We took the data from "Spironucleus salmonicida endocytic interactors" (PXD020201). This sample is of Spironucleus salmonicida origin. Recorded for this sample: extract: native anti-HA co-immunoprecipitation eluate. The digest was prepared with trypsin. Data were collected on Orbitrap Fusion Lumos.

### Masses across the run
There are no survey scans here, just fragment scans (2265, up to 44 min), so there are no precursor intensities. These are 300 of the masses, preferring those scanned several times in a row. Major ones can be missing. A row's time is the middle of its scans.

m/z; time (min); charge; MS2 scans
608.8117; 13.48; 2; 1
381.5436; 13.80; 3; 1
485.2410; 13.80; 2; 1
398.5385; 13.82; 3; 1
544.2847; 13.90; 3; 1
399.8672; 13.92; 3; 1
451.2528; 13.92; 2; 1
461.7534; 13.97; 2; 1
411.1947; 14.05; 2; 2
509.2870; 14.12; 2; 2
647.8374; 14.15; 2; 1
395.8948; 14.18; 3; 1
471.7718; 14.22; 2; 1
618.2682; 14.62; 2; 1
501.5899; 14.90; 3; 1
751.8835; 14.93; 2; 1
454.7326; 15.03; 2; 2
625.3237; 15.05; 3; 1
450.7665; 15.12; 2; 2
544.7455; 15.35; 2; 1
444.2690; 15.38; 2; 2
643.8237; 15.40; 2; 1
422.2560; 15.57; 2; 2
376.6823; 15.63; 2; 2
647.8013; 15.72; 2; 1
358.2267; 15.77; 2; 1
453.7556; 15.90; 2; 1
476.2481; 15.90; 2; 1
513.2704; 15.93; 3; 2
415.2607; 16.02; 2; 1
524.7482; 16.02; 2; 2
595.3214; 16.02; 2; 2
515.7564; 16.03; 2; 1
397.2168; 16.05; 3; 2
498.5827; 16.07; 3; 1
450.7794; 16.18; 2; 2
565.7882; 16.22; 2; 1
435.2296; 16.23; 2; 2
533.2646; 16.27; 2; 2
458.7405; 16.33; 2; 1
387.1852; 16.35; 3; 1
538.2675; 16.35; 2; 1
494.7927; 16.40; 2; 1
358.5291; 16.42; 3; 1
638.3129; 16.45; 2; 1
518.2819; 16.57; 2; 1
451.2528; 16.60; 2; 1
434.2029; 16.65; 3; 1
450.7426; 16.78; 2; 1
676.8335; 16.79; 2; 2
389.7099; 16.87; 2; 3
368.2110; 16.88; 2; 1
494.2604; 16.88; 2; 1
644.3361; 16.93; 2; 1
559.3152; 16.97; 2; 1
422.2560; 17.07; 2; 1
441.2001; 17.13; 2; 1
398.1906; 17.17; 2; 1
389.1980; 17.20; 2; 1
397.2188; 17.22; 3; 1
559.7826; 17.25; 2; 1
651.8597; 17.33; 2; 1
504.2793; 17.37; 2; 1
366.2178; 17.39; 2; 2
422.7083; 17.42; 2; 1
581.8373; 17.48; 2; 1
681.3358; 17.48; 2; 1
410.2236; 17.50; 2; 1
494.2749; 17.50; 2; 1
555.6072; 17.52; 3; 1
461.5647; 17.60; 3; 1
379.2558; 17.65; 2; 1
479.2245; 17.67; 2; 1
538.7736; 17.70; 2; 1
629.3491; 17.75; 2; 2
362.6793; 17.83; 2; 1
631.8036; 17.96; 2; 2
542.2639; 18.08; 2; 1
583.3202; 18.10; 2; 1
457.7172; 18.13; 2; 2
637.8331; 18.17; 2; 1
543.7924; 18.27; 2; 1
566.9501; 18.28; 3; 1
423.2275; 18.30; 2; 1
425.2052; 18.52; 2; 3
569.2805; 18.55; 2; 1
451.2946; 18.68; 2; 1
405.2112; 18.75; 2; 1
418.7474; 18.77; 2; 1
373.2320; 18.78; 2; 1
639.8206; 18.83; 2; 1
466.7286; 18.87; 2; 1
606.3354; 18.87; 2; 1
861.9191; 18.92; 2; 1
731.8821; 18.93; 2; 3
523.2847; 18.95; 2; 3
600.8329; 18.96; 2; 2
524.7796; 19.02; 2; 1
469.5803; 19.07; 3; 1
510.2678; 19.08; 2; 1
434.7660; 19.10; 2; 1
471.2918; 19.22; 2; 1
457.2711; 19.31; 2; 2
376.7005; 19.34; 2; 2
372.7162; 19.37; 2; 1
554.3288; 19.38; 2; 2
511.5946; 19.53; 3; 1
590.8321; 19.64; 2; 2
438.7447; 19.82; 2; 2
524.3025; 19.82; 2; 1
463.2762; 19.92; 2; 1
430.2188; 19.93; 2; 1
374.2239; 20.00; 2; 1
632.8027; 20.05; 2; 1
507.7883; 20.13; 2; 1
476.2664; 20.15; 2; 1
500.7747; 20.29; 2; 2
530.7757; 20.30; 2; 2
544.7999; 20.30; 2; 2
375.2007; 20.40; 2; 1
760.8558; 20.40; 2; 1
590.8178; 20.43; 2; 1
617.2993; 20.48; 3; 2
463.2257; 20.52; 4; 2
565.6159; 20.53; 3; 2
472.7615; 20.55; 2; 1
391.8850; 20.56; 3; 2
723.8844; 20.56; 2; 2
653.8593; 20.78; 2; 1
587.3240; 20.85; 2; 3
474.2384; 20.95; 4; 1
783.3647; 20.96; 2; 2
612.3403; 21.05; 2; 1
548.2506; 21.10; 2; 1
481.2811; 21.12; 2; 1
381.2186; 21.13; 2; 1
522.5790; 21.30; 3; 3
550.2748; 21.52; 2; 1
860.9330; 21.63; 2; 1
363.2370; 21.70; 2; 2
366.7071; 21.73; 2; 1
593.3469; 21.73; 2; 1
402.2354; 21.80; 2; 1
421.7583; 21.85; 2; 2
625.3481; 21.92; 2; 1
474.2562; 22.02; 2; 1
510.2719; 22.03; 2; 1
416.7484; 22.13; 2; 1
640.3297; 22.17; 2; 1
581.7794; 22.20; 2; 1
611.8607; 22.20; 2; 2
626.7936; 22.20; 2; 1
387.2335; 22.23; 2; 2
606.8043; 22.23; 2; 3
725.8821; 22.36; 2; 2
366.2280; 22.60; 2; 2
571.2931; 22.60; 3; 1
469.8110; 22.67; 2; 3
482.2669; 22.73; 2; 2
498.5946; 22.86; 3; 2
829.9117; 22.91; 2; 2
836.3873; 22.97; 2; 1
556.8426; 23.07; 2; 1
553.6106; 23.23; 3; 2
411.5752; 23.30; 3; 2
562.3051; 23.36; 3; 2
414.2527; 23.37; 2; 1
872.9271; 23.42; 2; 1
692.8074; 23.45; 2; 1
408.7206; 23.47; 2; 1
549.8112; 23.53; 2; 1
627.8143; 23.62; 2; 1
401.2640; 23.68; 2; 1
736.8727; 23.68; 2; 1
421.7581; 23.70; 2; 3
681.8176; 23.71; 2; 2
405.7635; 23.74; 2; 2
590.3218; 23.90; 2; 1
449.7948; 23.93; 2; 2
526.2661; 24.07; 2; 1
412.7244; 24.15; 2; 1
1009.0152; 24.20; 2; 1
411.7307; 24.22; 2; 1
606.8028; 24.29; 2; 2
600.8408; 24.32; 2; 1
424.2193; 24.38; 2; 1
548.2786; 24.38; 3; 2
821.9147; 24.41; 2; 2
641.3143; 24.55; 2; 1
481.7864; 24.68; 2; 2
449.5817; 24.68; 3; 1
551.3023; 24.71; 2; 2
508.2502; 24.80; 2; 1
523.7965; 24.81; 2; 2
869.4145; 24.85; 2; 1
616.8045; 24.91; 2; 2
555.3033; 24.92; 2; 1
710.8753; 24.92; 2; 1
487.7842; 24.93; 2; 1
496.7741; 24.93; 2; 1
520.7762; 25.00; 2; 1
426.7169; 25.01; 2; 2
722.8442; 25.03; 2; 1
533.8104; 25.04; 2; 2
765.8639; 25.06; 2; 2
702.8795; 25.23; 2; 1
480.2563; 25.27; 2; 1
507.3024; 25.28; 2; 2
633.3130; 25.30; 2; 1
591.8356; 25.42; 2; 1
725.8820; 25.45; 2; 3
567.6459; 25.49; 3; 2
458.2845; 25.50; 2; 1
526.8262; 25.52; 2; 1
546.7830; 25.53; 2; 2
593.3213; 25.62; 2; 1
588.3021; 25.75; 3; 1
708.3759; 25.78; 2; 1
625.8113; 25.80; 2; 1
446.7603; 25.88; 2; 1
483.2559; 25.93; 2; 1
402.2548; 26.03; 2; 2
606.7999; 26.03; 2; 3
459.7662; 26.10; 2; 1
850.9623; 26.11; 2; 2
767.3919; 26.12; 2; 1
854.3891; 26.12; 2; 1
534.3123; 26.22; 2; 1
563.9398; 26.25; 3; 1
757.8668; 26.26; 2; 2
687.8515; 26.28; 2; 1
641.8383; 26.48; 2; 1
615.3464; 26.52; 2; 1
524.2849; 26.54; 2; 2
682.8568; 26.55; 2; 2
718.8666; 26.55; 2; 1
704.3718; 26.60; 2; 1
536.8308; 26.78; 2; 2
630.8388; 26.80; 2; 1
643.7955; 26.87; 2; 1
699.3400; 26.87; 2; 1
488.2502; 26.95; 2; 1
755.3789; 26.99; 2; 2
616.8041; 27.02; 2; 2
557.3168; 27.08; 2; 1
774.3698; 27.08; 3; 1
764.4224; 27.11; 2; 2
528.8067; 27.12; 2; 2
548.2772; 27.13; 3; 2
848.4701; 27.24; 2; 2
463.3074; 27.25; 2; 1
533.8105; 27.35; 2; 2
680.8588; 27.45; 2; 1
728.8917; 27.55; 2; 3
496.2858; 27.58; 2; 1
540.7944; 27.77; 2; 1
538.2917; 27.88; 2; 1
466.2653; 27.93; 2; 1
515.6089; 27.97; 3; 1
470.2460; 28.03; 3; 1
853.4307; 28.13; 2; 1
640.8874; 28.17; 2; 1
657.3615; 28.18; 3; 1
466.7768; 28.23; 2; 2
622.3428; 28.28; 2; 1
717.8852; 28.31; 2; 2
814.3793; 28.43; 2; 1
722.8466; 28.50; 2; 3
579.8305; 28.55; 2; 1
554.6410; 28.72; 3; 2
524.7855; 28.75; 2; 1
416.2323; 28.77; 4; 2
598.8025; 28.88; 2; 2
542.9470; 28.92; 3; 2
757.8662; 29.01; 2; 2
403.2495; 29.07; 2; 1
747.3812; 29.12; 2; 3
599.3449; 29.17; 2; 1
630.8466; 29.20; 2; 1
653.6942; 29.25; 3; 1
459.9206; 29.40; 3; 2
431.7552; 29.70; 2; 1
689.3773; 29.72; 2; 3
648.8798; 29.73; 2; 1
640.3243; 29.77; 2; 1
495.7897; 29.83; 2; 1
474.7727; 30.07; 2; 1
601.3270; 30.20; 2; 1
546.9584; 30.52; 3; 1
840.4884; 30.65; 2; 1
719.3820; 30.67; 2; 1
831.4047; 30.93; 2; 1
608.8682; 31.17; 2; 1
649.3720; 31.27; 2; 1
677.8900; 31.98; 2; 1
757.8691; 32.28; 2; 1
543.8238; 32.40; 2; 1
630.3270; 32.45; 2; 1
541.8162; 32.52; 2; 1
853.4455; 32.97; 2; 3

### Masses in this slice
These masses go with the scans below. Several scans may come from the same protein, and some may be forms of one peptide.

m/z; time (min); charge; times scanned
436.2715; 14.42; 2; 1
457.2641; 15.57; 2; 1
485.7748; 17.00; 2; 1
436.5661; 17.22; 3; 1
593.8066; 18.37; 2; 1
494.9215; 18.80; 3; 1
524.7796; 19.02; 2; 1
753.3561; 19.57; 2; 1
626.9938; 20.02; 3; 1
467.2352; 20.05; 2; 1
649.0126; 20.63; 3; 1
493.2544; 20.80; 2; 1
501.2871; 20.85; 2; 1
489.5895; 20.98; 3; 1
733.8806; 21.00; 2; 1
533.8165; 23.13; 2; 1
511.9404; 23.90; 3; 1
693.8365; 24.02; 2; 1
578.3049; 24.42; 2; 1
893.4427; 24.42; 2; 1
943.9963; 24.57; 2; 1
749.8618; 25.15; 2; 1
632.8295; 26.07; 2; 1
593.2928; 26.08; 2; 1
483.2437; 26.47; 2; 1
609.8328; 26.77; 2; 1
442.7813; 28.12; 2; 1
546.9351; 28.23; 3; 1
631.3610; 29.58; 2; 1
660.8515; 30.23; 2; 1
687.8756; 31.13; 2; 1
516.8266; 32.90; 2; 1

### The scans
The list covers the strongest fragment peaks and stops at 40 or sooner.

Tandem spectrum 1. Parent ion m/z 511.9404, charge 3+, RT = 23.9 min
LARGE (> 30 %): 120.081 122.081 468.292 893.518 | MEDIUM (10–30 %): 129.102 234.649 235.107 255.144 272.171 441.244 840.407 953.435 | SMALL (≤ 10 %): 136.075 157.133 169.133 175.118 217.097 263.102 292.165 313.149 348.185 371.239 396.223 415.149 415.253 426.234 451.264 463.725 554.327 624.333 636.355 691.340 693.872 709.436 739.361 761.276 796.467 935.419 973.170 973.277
Peptide call: FDSYKPSGALPVPR, very strong, 99%
Protein: SNF2 family chromodomain helicase-DNA-binding protein (SS50377_12970, V6M1F1)
Peak assignments:
m/z 468.292: y4
m/z 893.518: y9
m/z 120.081: F immonium
m/z 272.171: y2
m/z 953.435: b9
m/z 255.144: y2-17
m/z 235.107: a2
m/z 234.649: y4^2+
m/z 263.102: b2
m/z 313.149: PSGA internal
m/z 136.075: Y immonium
m/z 371.239: y3
m/z 175.118: y1
m/z 935.419: b9-18
m/z 796.467: y8
m/z 693.872: y13^2+
m/z 636.355: y12^2+
m/z 292.165: YK internal
m/z 426.234: PSGAL internal
m/z 709.436: y7
m/z 451.264: y4-17

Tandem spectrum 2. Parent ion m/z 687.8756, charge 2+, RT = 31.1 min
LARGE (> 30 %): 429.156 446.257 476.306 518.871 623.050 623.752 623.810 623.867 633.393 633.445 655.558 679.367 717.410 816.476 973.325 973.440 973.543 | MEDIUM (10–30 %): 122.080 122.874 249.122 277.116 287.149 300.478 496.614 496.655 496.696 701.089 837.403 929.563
Peptide call: QWMIVGTLPTTK, strong, 90%
Protein: PPi-type phosphoenolpyruvate carboxykinase lobe 2 domain-containing protein (SS50377_28347, A0A9P8LLR9)
Peak assignments:
m/z 446.257: y4
m/z 717.410: y7
m/z 816.476: y8
m/z 429.156: b3-17
m/z 679.367: precursor-17^2+
m/z 929.563: y9
m/z 287.149: a2

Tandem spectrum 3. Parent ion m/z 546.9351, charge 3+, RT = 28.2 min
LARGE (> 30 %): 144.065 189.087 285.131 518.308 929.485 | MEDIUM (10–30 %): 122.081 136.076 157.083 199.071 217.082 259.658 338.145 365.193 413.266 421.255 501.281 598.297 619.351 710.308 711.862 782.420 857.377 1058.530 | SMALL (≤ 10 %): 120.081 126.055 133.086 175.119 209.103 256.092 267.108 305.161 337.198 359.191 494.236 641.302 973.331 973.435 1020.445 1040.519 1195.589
Peptide call: DTGVAHEFYTPVFR, very strong, 99%
Protein: SNF2 family chromodomain helicase-DNA-binding protein (SS50377_12970, V6M1F1)
Peak assignments:
m/z 518.308: y4
m/z 929.485: y7
m/z 189.087: a2
m/z 136.076: Y immonium
m/z 1058.530: y8
m/z 782.420: y6
m/z 711.862: y12^2+
m/z 619.351: y5
m/z 259.658: y4^2+
m/z 857.377: b8
m/z 598.297: y9^2+
m/z 421.255: y3
m/z 217.082: b2
m/z 338.145: AHE internal
m/z 365.193: GVAH internal
m/z 199.071: b2-18
m/z 710.308: b7
m/z 501.281: y4-17
m/z 120.081: F immonium
m/z 175.119: y1
m/z 267.108: HE internal
m/z 209.103: AH internal
m/z 1040.519: y8-18
m/z 305.161: y2-17
m/z 1020.445: b9
m/z 256.092: b3-18
m/z 1195.589: y9

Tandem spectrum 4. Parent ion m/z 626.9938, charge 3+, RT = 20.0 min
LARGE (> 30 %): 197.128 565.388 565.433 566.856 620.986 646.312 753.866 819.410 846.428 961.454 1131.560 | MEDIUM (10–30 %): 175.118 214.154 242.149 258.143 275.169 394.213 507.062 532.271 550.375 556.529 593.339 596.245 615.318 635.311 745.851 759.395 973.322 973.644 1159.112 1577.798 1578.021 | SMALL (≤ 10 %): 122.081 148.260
Peptide call: QIIQQHGIDSLNQEQK, very strong, 99%
Protein: SNF2 family chromodomain helicase-DNA-binding protein (SS50377_12970, V6M1F1)
Peak assignments:
m/z 620.986: precursor-18^3+
m/z 646.312: y5
m/z 1131.560: y10
m/z 819.410: y14^2+
m/z 961.454: y8
m/z 846.428: y7
m/z 753.866: y13-18^2+
m/z 214.154: a2
m/z 258.143: y2-17
m/z 759.395: y6
m/z 394.213: b7-18^2+
m/z 593.339: b5-18
m/z 532.271: y4
m/z 275.169: y2
m/z 242.149: b2

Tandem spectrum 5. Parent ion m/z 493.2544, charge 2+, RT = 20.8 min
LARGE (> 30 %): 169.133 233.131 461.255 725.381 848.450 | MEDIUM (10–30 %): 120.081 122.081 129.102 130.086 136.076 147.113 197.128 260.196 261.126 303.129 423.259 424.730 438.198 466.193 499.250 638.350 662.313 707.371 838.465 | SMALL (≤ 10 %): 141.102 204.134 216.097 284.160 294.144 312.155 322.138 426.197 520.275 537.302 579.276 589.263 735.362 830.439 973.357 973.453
Peptide call: M(ox)LSTNYLK, very strong, 99%
Protein: SNF2 family chromodomain helicase-DNA-binding protein (SS50377_12970, V6M1F1)
Peak assignments:
m/z 725.381: y6
m/z 233.131: a2
m/z 461.255: precursor-64^2+
m/z 147.113: y1
m/z 638.350: y5
m/z 838.465: y7
m/z 260.196: y2
m/z 129.102: y1-18
m/z 466.193: STNY internal
m/z 261.126: b2
m/z 136.076: Y immonium
m/z 130.086: y1-17
m/z 423.259: y3
m/z 662.313: b6-64
m/z 197.128: b2-64
m/z 499.250: b5-64
m/z 303.129: STN internal
m/z 707.371: y6-18
m/z 537.302: y4
m/z 520.275: y4-17
m/z 284.160: b3-64
m/z 216.097: TN internal

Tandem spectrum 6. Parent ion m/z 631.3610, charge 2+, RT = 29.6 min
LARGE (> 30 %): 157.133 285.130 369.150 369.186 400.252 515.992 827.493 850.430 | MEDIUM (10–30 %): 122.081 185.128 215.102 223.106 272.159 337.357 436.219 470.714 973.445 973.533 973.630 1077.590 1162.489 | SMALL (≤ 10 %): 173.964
Peptide call: ALSYSNLLPGVK, strong, 90%
Protein: Uncharacterized protein (SS50377_17863, V6LP96)
Peak assignments:
m/z 400.252: y4
m/z 827.493: y8
m/z 157.133: a2
m/z 973.533: y9-17
m/z 1077.590: y10
m/z 185.128: b2
m/z 272.159: b3

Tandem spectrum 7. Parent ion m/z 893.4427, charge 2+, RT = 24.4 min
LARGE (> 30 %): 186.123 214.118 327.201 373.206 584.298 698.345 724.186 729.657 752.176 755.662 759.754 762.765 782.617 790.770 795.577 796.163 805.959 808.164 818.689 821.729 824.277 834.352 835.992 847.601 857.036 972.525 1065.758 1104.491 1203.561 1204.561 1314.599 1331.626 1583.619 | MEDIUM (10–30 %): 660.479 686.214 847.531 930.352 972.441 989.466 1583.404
Peptide call: NVLQQVDQYNPNPEK, very strong, 99%
Protein: SNF2 family chromodomain helicase-DNA-binding protein (SS50377_12970, V6M1F1)
Peak assignments:
m/z 584.298: y5
m/z 1104.491: y9
m/z 186.123: a2
m/z 214.118: b2
m/z 1204.561: y10 isotope
m/z 327.201: b3
m/z 1203.561: y10
m/z 373.206: y3
m/z 698.345: y6
m/z 1331.626: y11
m/z 1314.599: y11-17
m/z 972.441: y8-17
m/z 989.466: y8

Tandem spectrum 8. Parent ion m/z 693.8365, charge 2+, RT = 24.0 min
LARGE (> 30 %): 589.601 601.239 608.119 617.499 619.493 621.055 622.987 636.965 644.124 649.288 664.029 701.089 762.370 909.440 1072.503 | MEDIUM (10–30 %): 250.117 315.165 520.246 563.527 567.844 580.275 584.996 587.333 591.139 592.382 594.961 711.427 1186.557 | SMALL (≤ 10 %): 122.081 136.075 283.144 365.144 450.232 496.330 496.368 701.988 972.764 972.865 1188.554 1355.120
Peptide call: LSNYFIENSGSR, very strong, 99%
Protein: Dynein heavy chain (SS50377_13669, V6LPW3)
Peak assignments:
m/z 909.440: y8
m/z 762.370: y7
m/z 649.288: y6
m/z 1072.503: y9
m/z 520.246: y5
m/z 315.165: b3
m/z 365.144: SNY internal
m/z 136.075: Y immonium

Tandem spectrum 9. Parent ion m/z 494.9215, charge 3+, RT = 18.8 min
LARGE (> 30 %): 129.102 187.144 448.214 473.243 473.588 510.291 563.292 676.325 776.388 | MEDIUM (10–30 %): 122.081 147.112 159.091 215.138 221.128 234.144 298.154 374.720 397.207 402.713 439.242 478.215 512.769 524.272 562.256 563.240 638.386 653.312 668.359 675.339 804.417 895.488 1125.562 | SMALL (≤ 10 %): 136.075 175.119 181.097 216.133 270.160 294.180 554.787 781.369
Peptide call: M(ox)PLTEEQKLYSK, very strong, 99%
Protein: SNF2 family chromodomain helicase-DNA-binding protein (SS50377_12970, V6M1F1)
Peak assignments:
m/z 473.588: precursor-64^3+
m/z 563.292: y9^2+
m/z 129.102: y1-18
m/z 510.291: y4
m/z 668.359: y11^2+
m/z 397.207: y3
m/z 234.144: y2
m/z 638.386: y5
m/z 147.112: y1
m/z 895.488: y7
m/z 653.312: b6-64
m/z 374.720: y6-18^2+
m/z 512.769: y8^2+
m/z 524.272: b5-64
m/z 439.242: y7-18^2+
m/z 136.075: Y immonium
m/z 781.369: b7-64
m/z 216.133: y2-18
m/z 181.097: b2-64
m/z 294.180: b3-64

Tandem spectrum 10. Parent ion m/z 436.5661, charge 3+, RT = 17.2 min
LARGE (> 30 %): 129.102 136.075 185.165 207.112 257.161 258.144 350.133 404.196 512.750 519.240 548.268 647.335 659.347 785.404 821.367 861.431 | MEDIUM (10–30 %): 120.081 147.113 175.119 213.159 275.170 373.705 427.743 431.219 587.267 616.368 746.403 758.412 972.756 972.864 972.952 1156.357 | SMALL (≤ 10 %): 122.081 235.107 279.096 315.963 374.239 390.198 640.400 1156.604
Peptide call: IVAYDVKEDQK, very strong, 99%
Protein: SNF2 family chromodomain helicase-DNA-binding protein (SS50377_12970, V6M1F1)
Peak assignments:
m/z 185.165: a2
m/z 207.112: AY-28 internal
m/z 861.431: y7
m/z 129.102: y1-18
m/z 548.268: y9^2+
m/z 647.335: y5
m/z 258.144: y2-17
m/z 350.133: AYD internal
m/z 136.075: Y immonium
m/z 257.161: y2-18
m/z 512.750: y8^2+
m/z 519.240: y4
m/z 746.403: y6
m/z 275.170: y2
m/z 213.159: b2
m/z 431.219: y7^2+
m/z 147.113: y1
m/z 373.705: y6^2+
m/z 235.107: AY internal
m/z 390.198: y3
m/z 279.096: YD internal

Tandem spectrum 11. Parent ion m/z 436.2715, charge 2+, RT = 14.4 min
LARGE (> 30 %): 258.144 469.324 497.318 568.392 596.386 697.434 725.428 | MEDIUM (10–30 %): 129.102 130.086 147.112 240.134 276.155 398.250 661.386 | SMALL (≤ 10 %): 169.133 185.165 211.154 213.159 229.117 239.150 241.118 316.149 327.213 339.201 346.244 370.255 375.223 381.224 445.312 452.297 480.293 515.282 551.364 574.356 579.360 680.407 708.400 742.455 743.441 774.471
Peptide call: RVAAVVEK, very strong, 99%
Protein: SNF2 family chromodomain helicase-DNA-binding protein (SS50377_12970, V6M1F1)
Peak assignments:
m/z 497.318: b5
m/z 596.386: b6
m/z 725.428: b7
m/z 568.392: a6
m/z 697.434: a7
m/z 258.144: y2-18
m/z 469.324: a5
m/z 129.102: y1-18
m/z 398.250: b4
m/z 147.112: y1
m/z 130.086: y1-17
m/z 276.155: y2
m/z 480.293: b5-17
m/z 375.223: y3
m/z 708.400: b7-17
m/z 579.360: b6-17
m/z 381.224: b4-17
m/z 229.117: VE internal
m/z 370.255: a4
m/z 239.150: b2-17
m/z 327.213: b3

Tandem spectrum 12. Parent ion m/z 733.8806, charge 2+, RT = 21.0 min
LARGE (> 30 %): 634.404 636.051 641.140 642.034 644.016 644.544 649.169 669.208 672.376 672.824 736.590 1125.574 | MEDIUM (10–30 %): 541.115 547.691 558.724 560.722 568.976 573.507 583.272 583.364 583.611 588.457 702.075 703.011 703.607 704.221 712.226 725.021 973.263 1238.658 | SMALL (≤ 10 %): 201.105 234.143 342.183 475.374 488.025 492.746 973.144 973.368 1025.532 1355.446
Peptide call: MPLTEEQKLYSK, strong, 90%
Protein: SNF2 family chromodomain helicase-DNA-binding protein (SS50377_12970, V6M1F1)
Peak assignments:
m/z 1125.574: y9
m/z 1238.658: y10
m/z 201.105: a2
m/z 342.183: b3
m/z 234.143: y2

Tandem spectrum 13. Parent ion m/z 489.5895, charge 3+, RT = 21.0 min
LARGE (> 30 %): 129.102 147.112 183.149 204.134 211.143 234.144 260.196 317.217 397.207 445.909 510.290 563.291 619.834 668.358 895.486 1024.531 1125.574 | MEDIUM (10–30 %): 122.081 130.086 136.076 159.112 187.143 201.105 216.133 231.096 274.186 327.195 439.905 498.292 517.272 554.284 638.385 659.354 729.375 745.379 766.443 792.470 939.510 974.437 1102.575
Against scan 9, the neutral mass is about 16.00 Da lighter. Shared peaks include that scan's y1, y2, y3, y4, y5, y7, y9^2+ and y11^2+.
Peptide call: MPLTEEQKLYSK, very strong, 99%
Protein: SNF2 family chromodomain helicase-DNA-binding protein (SS50377_12970, V6M1F1)
Peak assignments:
m/z 668.358: y11^2+
m/z 183.149: PL-28 internal
m/z 445.909: y11^3+
m/z 563.291: y9^2+
m/z 1125.574: y9
m/z 129.102: y1-18
m/z 619.834: y10^2+
m/z 147.112: y1
m/z 211.143: PL internal
m/z 510.290: y4
m/z 234.144: y2
m/z 397.207: y3
m/z 895.486: y7
m/z 1024.531: y8
m/z 136.076: Y immonium
m/z 659.354: y11-18^2+
m/z 130.086: y1-17
m/z 231.096: TE internal
m/z 638.385: y5
m/z 216.133: y2-18
m/z 554.284: y9-18^2+
m/z 766.443: y6
m/z 201.105: a2

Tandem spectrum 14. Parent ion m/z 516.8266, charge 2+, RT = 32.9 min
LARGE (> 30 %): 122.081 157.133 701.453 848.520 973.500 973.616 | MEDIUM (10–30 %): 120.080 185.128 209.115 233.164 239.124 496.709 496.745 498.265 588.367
Peptide call: ALFISLIQK, strong, 90%
Protein: SNF2 family chromodomain helicase-DNA-binding protein (SS50377_12970, V6M1F1)
Peak assignments:
m/z 848.520: y7
m/z 157.133: a2
m/z 701.453: y6
m/z 120.080: F immonium
m/z 588.367: y5
m/z 185.128: b2

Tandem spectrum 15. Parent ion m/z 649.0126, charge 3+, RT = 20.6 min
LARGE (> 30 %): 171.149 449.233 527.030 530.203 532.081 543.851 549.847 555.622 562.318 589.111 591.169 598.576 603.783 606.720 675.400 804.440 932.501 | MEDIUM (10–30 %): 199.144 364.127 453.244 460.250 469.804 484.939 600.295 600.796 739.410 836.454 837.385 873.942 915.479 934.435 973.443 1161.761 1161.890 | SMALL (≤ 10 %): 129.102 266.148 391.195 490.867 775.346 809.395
Peptide call: VVIKNENSEQELINSTK, strong, 90%
Protein: SNF2 family chromodomain helicase-DNA-binding protein (SS50377_12970, V6M1F1)
Peak assignments:
m/z 804.440: y7
m/z 562.318: y5
m/z 932.501: y8
m/z 675.400: y6
m/z 449.233: y4
m/z 171.149: a2
m/z 915.479: y8-17
m/z 199.144: b2
m/z 873.942: y15^2+
m/z 129.102: y1-18

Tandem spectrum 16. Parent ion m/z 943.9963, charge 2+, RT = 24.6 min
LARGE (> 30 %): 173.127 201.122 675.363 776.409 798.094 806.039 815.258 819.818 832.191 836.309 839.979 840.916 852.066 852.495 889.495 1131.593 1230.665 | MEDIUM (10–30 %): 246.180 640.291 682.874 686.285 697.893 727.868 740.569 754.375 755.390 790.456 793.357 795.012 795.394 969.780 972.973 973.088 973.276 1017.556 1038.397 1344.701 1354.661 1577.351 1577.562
Peptide call: SIVENNVNQLTSNEVVK, very strong, 99%
Protein: SNF2 family chromodomain helicase-DNA-binding protein (SS50377_12970, V6M1F1)
Peak assignments:
m/z 1131.593: y10
m/z 776.409: y7
m/z 201.122: b2
m/z 889.495: y8
m/z 675.363: y6
m/z 173.127: a2
m/z 1230.665: y11
m/z 1017.556: y9
m/z 246.180: y2
m/z 1344.701: y12
m/z 640.291: b6-17

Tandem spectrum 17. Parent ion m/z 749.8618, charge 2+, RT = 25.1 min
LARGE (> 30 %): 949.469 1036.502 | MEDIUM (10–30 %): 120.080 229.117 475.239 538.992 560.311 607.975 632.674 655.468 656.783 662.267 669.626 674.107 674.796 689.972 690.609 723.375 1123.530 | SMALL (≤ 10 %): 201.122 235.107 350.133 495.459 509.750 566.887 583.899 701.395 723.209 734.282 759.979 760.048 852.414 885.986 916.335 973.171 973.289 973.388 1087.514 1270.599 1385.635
Peptide call: IDFSSPEYGSQLR, very strong, 99%
Protein: SNF2 family chromodomain helicase-DNA-binding protein (SS50377_12970, V6M1F1)
Peak assignments:
m/z 949.469: y8
m/z 1036.502: y9
m/z 1123.530: y10
m/z 723.375: y6
m/z 229.117: b2
m/z 120.080: F immonium
m/z 475.239: y8^2+
m/z 560.311: y5
m/z 201.122: a2
m/z 1385.635: y12
m/z 1270.599: y11
m/z 852.414: y7
m/z 235.107: FS internal
m/z 350.133: DFS internal
m/z 509.750: y9-18^2+

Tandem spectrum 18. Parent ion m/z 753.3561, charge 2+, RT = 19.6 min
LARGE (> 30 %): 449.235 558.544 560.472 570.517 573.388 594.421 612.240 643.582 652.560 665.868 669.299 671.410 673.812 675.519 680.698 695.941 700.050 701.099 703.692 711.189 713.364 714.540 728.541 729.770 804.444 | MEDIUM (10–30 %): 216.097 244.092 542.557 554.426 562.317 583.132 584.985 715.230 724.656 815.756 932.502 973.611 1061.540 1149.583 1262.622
Against scan 15, the neutral mass is about 439.32 Da lighter. Recurring here: that scan's y4, y5, y7 and y8.
Peptide call: NENSEQELINSTK, strong, 90%
Protein: SNF2 family chromodomain helicase-DNA-binding protein (SS50377_12970, V6M1F1)
Peak assignments:
m/z 449.235: y4
m/z 804.444: y7
m/z 932.502: y8
m/z 562.317: y5
m/z 244.092: b2
m/z 1061.540: y9
m/z 1262.622: y11
m/z 216.097: a2

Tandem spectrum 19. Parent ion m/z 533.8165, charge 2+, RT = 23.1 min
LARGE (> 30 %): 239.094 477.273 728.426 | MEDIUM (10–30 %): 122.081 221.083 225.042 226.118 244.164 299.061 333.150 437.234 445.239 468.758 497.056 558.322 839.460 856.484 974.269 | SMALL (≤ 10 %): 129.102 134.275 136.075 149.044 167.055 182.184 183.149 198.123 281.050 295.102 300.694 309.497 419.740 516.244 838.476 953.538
Peptide call: IPQGLLSNPK, very strong, 99%
Protein: PPi-type phosphoenolpyruvate carboxykinase lobe 2 domain-containing protein (SS50377_28347, A0A9P8LLR9)
Peak assignments:
m/z 477.273: y9^2+
m/z 728.426: y7
m/z 856.484: y8
m/z 244.164: y2
m/z 468.758: y9-17^2+
m/z 839.460: y8-17
m/z 445.239: y4
m/z 226.118: PQ internal
m/z 558.322: y5
m/z 419.740: y8-18^2+
m/z 953.538: y9
m/z 838.476: y8-18
m/z 183.149: a2
m/z 198.123: PQ-28 internal
m/z 129.102: y1-18

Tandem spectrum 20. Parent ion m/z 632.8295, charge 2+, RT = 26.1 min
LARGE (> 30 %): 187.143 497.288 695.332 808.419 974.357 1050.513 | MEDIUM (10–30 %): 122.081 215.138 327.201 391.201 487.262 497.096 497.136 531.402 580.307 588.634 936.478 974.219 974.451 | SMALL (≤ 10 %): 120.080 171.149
Peptide call: TINQIDEYIR, very strong, 99%
Protein: Dynein heavy chain (SS50377_13669, V6LPW3)
Peak assignments:
m/z 187.143: a2
m/z 1050.513: y8
m/z 808.419: y6
m/z 695.332: y5
m/z 580.307: y4
m/z 936.478: y7
m/z 215.138: b2

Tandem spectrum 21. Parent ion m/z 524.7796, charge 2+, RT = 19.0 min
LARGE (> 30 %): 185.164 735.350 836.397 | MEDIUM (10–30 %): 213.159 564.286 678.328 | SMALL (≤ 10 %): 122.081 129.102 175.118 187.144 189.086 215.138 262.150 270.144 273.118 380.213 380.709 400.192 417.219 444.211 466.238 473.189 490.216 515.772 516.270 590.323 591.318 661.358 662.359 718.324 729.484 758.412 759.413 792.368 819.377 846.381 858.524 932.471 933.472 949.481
Peptide call: VLTGNFNQR, very strong, 99%
Protein: PPi-type phosphoenolpyruvate carboxykinase lobe 2 domain-containing protein (SS50377_28347, A0A9P8LLR9)
Peak assignments:
m/z 836.397: y7
m/z 735.350: y6
m/z 185.164: a2
m/z 213.159: b2
m/z 678.328: y5
m/z 564.286: y4
m/z 949.481: y8
m/z 417.219: y3
m/z 466.238: y8-18^2+
m/z 819.377: y7-17
m/z 175.118: y1
m/z 516.270: precursor-17^2+
m/z 215.138: LT internal
m/z 515.772: precursor-18^2+
m/z 718.324: y6-17
m/z 400.192: y3-17
m/z 273.118: TGN internal
m/z 187.144: LT-28 internal
Apparently also in the isolation window: LSSPATLNSR [z=2] - y2 262.150, y5 590.323, y6 661.358, y7 758.412, y9 932.471

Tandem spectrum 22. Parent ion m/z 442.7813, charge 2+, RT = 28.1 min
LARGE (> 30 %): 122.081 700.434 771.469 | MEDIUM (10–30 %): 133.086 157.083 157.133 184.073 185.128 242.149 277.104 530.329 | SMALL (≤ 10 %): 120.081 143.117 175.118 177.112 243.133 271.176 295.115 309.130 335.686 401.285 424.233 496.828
Peptide call: IAGLEIIR, very strong, 99%
Protein: Heat shock protein 70 (SS50377_23526, A0A9P8RYE9)
Peak assignments:
m/z 700.434: y6
m/z 771.469: y7
m/z 530.329: y4
m/z 157.133: a2
m/z 185.128: b2
m/z 242.149: b3
m/z 175.118: y1
m/z 243.133: LE internal
m/z 401.285: y3
m/z 271.176: y2-17

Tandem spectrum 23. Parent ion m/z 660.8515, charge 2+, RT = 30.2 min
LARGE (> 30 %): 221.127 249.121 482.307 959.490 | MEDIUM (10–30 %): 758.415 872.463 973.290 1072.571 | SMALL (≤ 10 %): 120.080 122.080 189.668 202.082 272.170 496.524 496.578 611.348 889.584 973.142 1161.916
Peptide call: TFISNFEPIPR, very strong, 99%
Protein: PPi-type phosphoenolpyruvate carboxykinase lobe 2 domain-containing protein (SS50377_28347, A0A9P8LLR9)
Peak assignments:
m/z 959.490: y8
m/z 221.127: a2
m/z 482.307: y4
m/z 249.121: b2
m/z 1072.571: y9
m/z 758.415: y6
m/z 872.463: y7
m/z 272.170: y2
m/z 611.348: y5
m/z 120.080: F immonium
m/z 202.082: SN internal

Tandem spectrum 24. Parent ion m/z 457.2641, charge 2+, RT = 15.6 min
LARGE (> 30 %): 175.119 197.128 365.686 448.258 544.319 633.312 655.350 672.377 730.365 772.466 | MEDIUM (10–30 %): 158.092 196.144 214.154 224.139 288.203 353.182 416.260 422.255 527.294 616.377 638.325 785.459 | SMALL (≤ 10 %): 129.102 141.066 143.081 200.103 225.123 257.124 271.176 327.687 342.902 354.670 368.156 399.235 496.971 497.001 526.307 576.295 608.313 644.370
Peptide call: QLQQQIR, strong, 95%
Protein: Dynein heavy chain (SS50377_13669, V6LPW3)
Peak assignments:
m/z 672.377: y5
m/z 448.258: precursor-18^2+
m/z 544.319: y4
m/z 655.350: y5-17
m/z 175.119: y1
m/z 416.260: y3
m/z 224.139: b2-18
m/z 214.154: a2
m/z 158.092: y1-17
m/z 527.294: y4-17
m/z 785.459: y6
m/z 288.203: y2
m/z 353.182: b3-17
m/z 608.313: b5-18
m/z 225.123: b2-17
m/z 399.235: y3-17
m/z 271.176: y2-17
m/z 257.124: QQ internal
m/z 526.307: y4-18

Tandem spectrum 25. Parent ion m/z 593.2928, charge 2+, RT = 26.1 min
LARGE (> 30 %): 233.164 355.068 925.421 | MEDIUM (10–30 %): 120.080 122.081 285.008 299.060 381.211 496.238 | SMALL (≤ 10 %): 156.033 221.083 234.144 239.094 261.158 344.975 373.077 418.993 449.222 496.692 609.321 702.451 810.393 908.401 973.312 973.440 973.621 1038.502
Peptide call: FIDNSLDFSK, very strong, 99%
Protein: Dynein heavy chain (SS50377_13669, V6LPW3)
Peak assignments:
m/z 925.421: y8
m/z 233.164: a2
m/z 120.080: F immonium
m/z 381.211: y3
m/z 496.238: y4
m/z 810.393: y7
m/z 609.321: y5
m/z 1038.502: y9
m/z 234.144: y2
m/z 908.401: y8-17
m/z 261.158: b2

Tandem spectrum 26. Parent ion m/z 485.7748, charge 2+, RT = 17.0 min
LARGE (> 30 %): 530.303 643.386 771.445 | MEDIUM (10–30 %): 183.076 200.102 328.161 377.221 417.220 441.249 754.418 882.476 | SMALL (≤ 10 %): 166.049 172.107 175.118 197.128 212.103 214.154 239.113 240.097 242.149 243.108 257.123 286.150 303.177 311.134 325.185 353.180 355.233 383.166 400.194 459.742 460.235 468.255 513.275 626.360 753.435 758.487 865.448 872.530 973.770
Peptide call: AQQLLNQR, very strong, 99%
Protein: SNF2 family chromodomain helicase-DNA-binding protein (SS50377_12970, V6M1F1)
Peak assignments:
m/z 771.445: y6
m/z 643.386: y5
m/z 530.303: y4
m/z 200.102: b2
m/z 417.220: y3
m/z 183.076: b2-17
m/z 754.418: y6-17
m/z 882.476: y7-17
m/z 328.161: b3
m/z 441.249: b4
m/z 175.118: y1
m/z 400.194: y3-17
m/z 303.177: y2
m/z 311.134: b3-17
m/z 513.275: y4-17
m/z 286.150: y2-17
m/z 242.149: QL internal
m/z 355.233: QLL internal
m/z 243.108: NQ internal
m/z 257.123: QQ internal
m/z 172.107: a2
m/z 626.360: y5-17
m/z 214.154: QL-28 internal

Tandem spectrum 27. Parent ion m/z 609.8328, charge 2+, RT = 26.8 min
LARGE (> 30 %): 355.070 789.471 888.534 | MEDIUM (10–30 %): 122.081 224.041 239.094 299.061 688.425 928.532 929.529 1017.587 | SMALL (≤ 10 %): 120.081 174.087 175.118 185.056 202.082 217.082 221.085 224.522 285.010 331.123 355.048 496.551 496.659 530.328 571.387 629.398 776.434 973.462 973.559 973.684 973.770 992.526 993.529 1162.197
Peptide call: NSEVTDLSLIK, strong, 90%
Protein: Dynein heavy chain (SS50377_13669, V6LPW3)
Peak assignments:
m/z 789.471: y7
m/z 888.534: y8
m/z 1017.587: y9
m/z 688.425: y6
m/z 202.082: b2
m/z 331.123: b3
m/z 174.087: a2
m/z 185.056: b2-17

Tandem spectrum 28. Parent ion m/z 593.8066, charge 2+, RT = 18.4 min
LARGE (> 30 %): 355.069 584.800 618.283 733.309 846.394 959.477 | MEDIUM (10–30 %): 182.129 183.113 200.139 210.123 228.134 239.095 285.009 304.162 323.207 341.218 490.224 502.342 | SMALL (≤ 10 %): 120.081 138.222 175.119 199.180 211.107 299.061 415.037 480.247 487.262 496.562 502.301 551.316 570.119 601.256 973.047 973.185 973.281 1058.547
Peptide call: QVIIDQGEER, very strong, 99%
Protein: SNF2 family chromodomain helicase-DNA-binding protein (SS50377_12970, V6M1F1)
Peak assignments:
m/z 959.477: y8
m/z 733.309: y6
m/z 846.394: y7
m/z 618.283: y5
m/z 584.800: precursor-18^2+
m/z 490.224: y4
m/z 200.139: a2
m/z 210.123: b2-18
m/z 228.134: b2
m/z 323.207: b3-18
m/z 341.218: b3
m/z 304.162: y2
m/z 601.256: y5-17
m/z 551.316: b5-18
m/z 1058.547: y9
m/z 175.119: y1
m/z 480.247: y8^2+
m/z 211.107: b2-17

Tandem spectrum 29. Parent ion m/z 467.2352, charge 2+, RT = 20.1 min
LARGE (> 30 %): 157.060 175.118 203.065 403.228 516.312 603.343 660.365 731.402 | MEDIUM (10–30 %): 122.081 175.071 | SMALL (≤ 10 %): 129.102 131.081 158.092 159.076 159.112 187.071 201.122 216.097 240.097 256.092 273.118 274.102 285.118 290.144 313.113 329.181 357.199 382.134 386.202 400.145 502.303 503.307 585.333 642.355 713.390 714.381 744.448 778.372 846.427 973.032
Peptide call: SDAGSILDR, very strong, 99%
Protein: SNF2 family chromodomain helicase-DNA-binding protein (SS50377_12970, V6M1F1)
Peak assignments:
m/z 660.365: y6
m/z 731.402: y7
m/z 203.065: b2
m/z 403.228: y3
m/z 516.312: y4
m/z 603.343: y5
m/z 175.118: y1
m/z 175.071: a2
m/z 642.355: y6-18
m/z 274.102: b3
m/z 290.144: y2
m/z 846.427: y8
m/z 400.145: b5-18
m/z 386.202: y3-17
m/z 357.199: y7-18^2+
m/z 313.113: b4-18
m/z 713.390: y7-18
m/z 187.071: DA internal
m/z 159.076: DA-28 internal
m/z 714.381: y7-17
m/z 273.118: y2-17
m/z 216.097: AGS internal
m/z 329.181: AGSI internal
m/z 256.092: b3-18
m/z 158.092: y1-17
m/z 201.122: SI internal
m/z 585.333: y5-18

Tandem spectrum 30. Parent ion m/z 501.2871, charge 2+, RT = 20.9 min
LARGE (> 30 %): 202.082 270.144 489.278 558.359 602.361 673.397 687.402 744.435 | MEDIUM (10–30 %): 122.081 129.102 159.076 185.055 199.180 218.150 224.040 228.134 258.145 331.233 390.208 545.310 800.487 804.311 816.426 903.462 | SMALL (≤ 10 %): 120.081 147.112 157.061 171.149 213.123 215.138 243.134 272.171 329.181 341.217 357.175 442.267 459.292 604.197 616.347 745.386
Peptide call: SNIEVQIAK, very strong, 99%
Protein: Dynein heavy chain (SS50377_13669, V6LPW3)
Peak assignments:
m/z 202.082: b2
m/z 687.402: y6
m/z 558.359: y5
m/z 800.487: y7
m/z 331.233: y3
m/z 218.150: y2
m/z 129.102: y1-18
m/z 185.055: b2-17
m/z 357.175: NIE internal
m/z 147.112: y1
m/z 442.267: y4-17
m/z 341.217: VQI internal
m/z 459.292: y4
Apparently also in the isolation window: VSAEAPMGIK [z=2] - b3 258.145, y5 545.310, y6 616.347, y7 745.386, y8 816.426, y9 903.462

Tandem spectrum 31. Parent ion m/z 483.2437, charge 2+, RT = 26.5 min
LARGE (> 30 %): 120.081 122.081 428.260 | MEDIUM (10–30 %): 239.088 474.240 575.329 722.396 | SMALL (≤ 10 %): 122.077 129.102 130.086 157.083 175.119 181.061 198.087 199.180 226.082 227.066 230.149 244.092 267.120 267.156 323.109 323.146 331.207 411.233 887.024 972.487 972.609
Peptide call: QDFFPGVR, very strong, 99%
Protein: PPi-type phosphoenolpyruvate carboxykinase lobe 2 domain-containing protein (SS50377_28347, A0A9P8LLR9)
Peak assignments:
m/z 428.260: y4
m/z 120.081: F immonium
m/z 722.396: y6
m/z 474.240: precursor-18^2+
m/z 575.329: y5
m/z 411.233: y4-17
m/z 244.092: b2
m/z 175.119: y1
m/z 331.207: y3
m/z 226.082: b2-18
m/z 227.066: b2-17

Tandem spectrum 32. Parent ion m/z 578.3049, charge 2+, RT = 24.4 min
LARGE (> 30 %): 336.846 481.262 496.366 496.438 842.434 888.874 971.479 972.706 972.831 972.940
Peptide call: LAEYNGFITK, weak, 60% / something unlisted, weak, 40%
Protein: EF-hand domain-containing protein (SS50377_21861, A0A9P8LYD6), if the peptide is right
Peak assignments:
m/z 971.479: y8
m/z 842.434: y7

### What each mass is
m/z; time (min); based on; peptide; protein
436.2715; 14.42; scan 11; RVAAVVEK; SNF2 family chromodomain helicase-DNA-binding protein (V6M1F1)
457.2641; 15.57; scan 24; QLQQQIR; Dynein heavy chain (V6LPW3)
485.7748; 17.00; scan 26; AQQLLNQR; SNF2 family chromodomain helicase-DNA-binding protein (V6M1F1)
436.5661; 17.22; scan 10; IVAYDVKEDQK; SNF2 family chromodomain helicase-DNA-binding protein (V6M1F1)
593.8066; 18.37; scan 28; QVIIDQGEER; SNF2 family chromodomain helicase-DNA-binding protein (V6M1F1)
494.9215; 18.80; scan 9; M(ox)PLTEEQKLYSK; SNF2 family chromodomain helicase-DNA-binding protein (V6M1F1)
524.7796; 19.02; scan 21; VLTGNFNQR; PPi-type phosphoenolpyruvate carboxykinase lobe 2 domain-containing protein (A0A9P8LLR9)
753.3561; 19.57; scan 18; NENSEQELINSTK; SNF2 family chromodomain helicase-DNA-binding protein (V6M1F1)
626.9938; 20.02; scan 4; QIIQQHGIDSLNQEQK; SNF2 family chromodomain helicase-DNA-binding protein (V6M1F1)
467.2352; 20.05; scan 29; SDAGSILDR; SNF2 family chromodomain helicase-DNA-binding protein (V6M1F1)
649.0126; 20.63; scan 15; VVIKNENSEQELINSTK; SNF2 family chromodomain helicase-DNA-binding protein (V6M1F1)
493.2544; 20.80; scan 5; M(ox)LSTNYLK; SNF2 family chromodomain helicase-DNA-binding protein (V6M1F1)
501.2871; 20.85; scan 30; SNIEVQIAK; Dynein heavy chain (V6LPW3)
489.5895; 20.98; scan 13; MPLTEEQKLYSK; SNF2 family chromodomain helicase-DNA-binding protein (V6M1F1)
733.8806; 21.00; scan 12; MPLTEEQKLYSK; SNF2 family chromodomain helicase-DNA-binding protein (V6M1F1)
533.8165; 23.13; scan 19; IPQGLLSNPK; PPi-type phosphoenolpyruvate carboxykinase lobe 2 domain-containing protein (A0A9P8LLR9)
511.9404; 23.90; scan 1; FDSYKPSGALPVPR; SNF2 family chromodomain helicase-DNA-binding protein (V6M1F1)
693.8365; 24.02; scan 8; LSNYFIENSGSR; Dynein heavy chain (V6LPW3)
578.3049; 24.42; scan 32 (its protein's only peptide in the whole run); LAEYNGFITK (uncertain); EF-hand domain-containing protein (A0A9P8LYD6), if the peptide is right (rests on one peptide)
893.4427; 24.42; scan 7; NVLQQVDQYNPNPEK; SNF2 family chromodomain helicase-DNA-binding protein (V6M1F1)
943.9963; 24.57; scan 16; SIVENNVNQLTSNEVVK; SNF2 family chromodomain helicase-DNA-binding protein (V6M1F1)
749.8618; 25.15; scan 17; IDFSSPEYGSQLR; SNF2 family chromodomain helicase-DNA-binding protein (V6M1F1)
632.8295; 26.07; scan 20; TINQIDEYIR; Dynein heavy chain (V6LPW3)
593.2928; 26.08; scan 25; FIDNSLDFSK; Dynein heavy chain (V6LPW3)
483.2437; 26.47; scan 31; QDFFPGVR; PPi-type phosphoenolpyruvate carboxykinase lobe 2 domain-containing protein (A0A9P8LLR9)
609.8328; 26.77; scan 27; NSEVTDLSLIK; Dynein heavy chain (V6LPW3)
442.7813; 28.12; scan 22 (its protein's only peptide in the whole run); IAGLEIIR; Heat shock protein 70 (A0A9P8RYE9) (rests on one peptide)
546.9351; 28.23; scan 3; DTGVAHEFYTPVFR; SNF2 family chromodomain helicase-DNA-binding protein (V6M1F1)
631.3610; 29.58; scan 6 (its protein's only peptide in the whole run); ALSYSNLLPGVK; Uncharacterized protein (V6LP96) (rests on one peptide)
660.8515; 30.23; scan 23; TFISNFEPIPR; PPi-type phosphoenolpyruvate carboxykinase lobe 2 domain-containing protein (A0A9P8LLR9)
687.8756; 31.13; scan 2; QWMIVGTLPTTK; PPi-type phosphoenolpyruvate carboxykinase lobe 2 domain-containing protein (A0A9P8LLR9)
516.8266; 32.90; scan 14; ALFISLIQK; SNF2 family chromodomain helicase-DNA-binding protein (V6M1F1)

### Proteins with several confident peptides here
- Scans 1, 3, 4, 5, 7, 9, 10, 11, 12, 13, 14, 15, 16, 17, 18, 26, 28 and 29: 16 peptides of SNF2 family chromodomain helicase-DNA-binding protein (SS50377_12970, V6M1F1). These scans cover residues 35-50, 87-99, 119-127, 140-154, 207-214, 237-250, 482-504, 587-596, 609-619, 733-740, 975-991, 1054-1061 and 1073-1101 of its 1811 residues.
- Scans 2, 19, 21, 23 and 31: 5 peptides of PPi-type phosphoenolpyruvate carboxykinase lobe 2 domain-containing protein (SS50377_28347, A0A9P8LLR9). These scans cover residues 152-161, 526-537, 581-589, 712-719 and 789-799 of its 1215 residues.
- Scans 8, 20, 24, 25, 27 and 30: 6 peptides of Dynein heavy chain (SS50377_13669, V6LPW3). These scans cover residues 86-97, 250-260, 1010-1019, 1137-1146, 2117-2125 and 2153-2159 of its 4198 residues.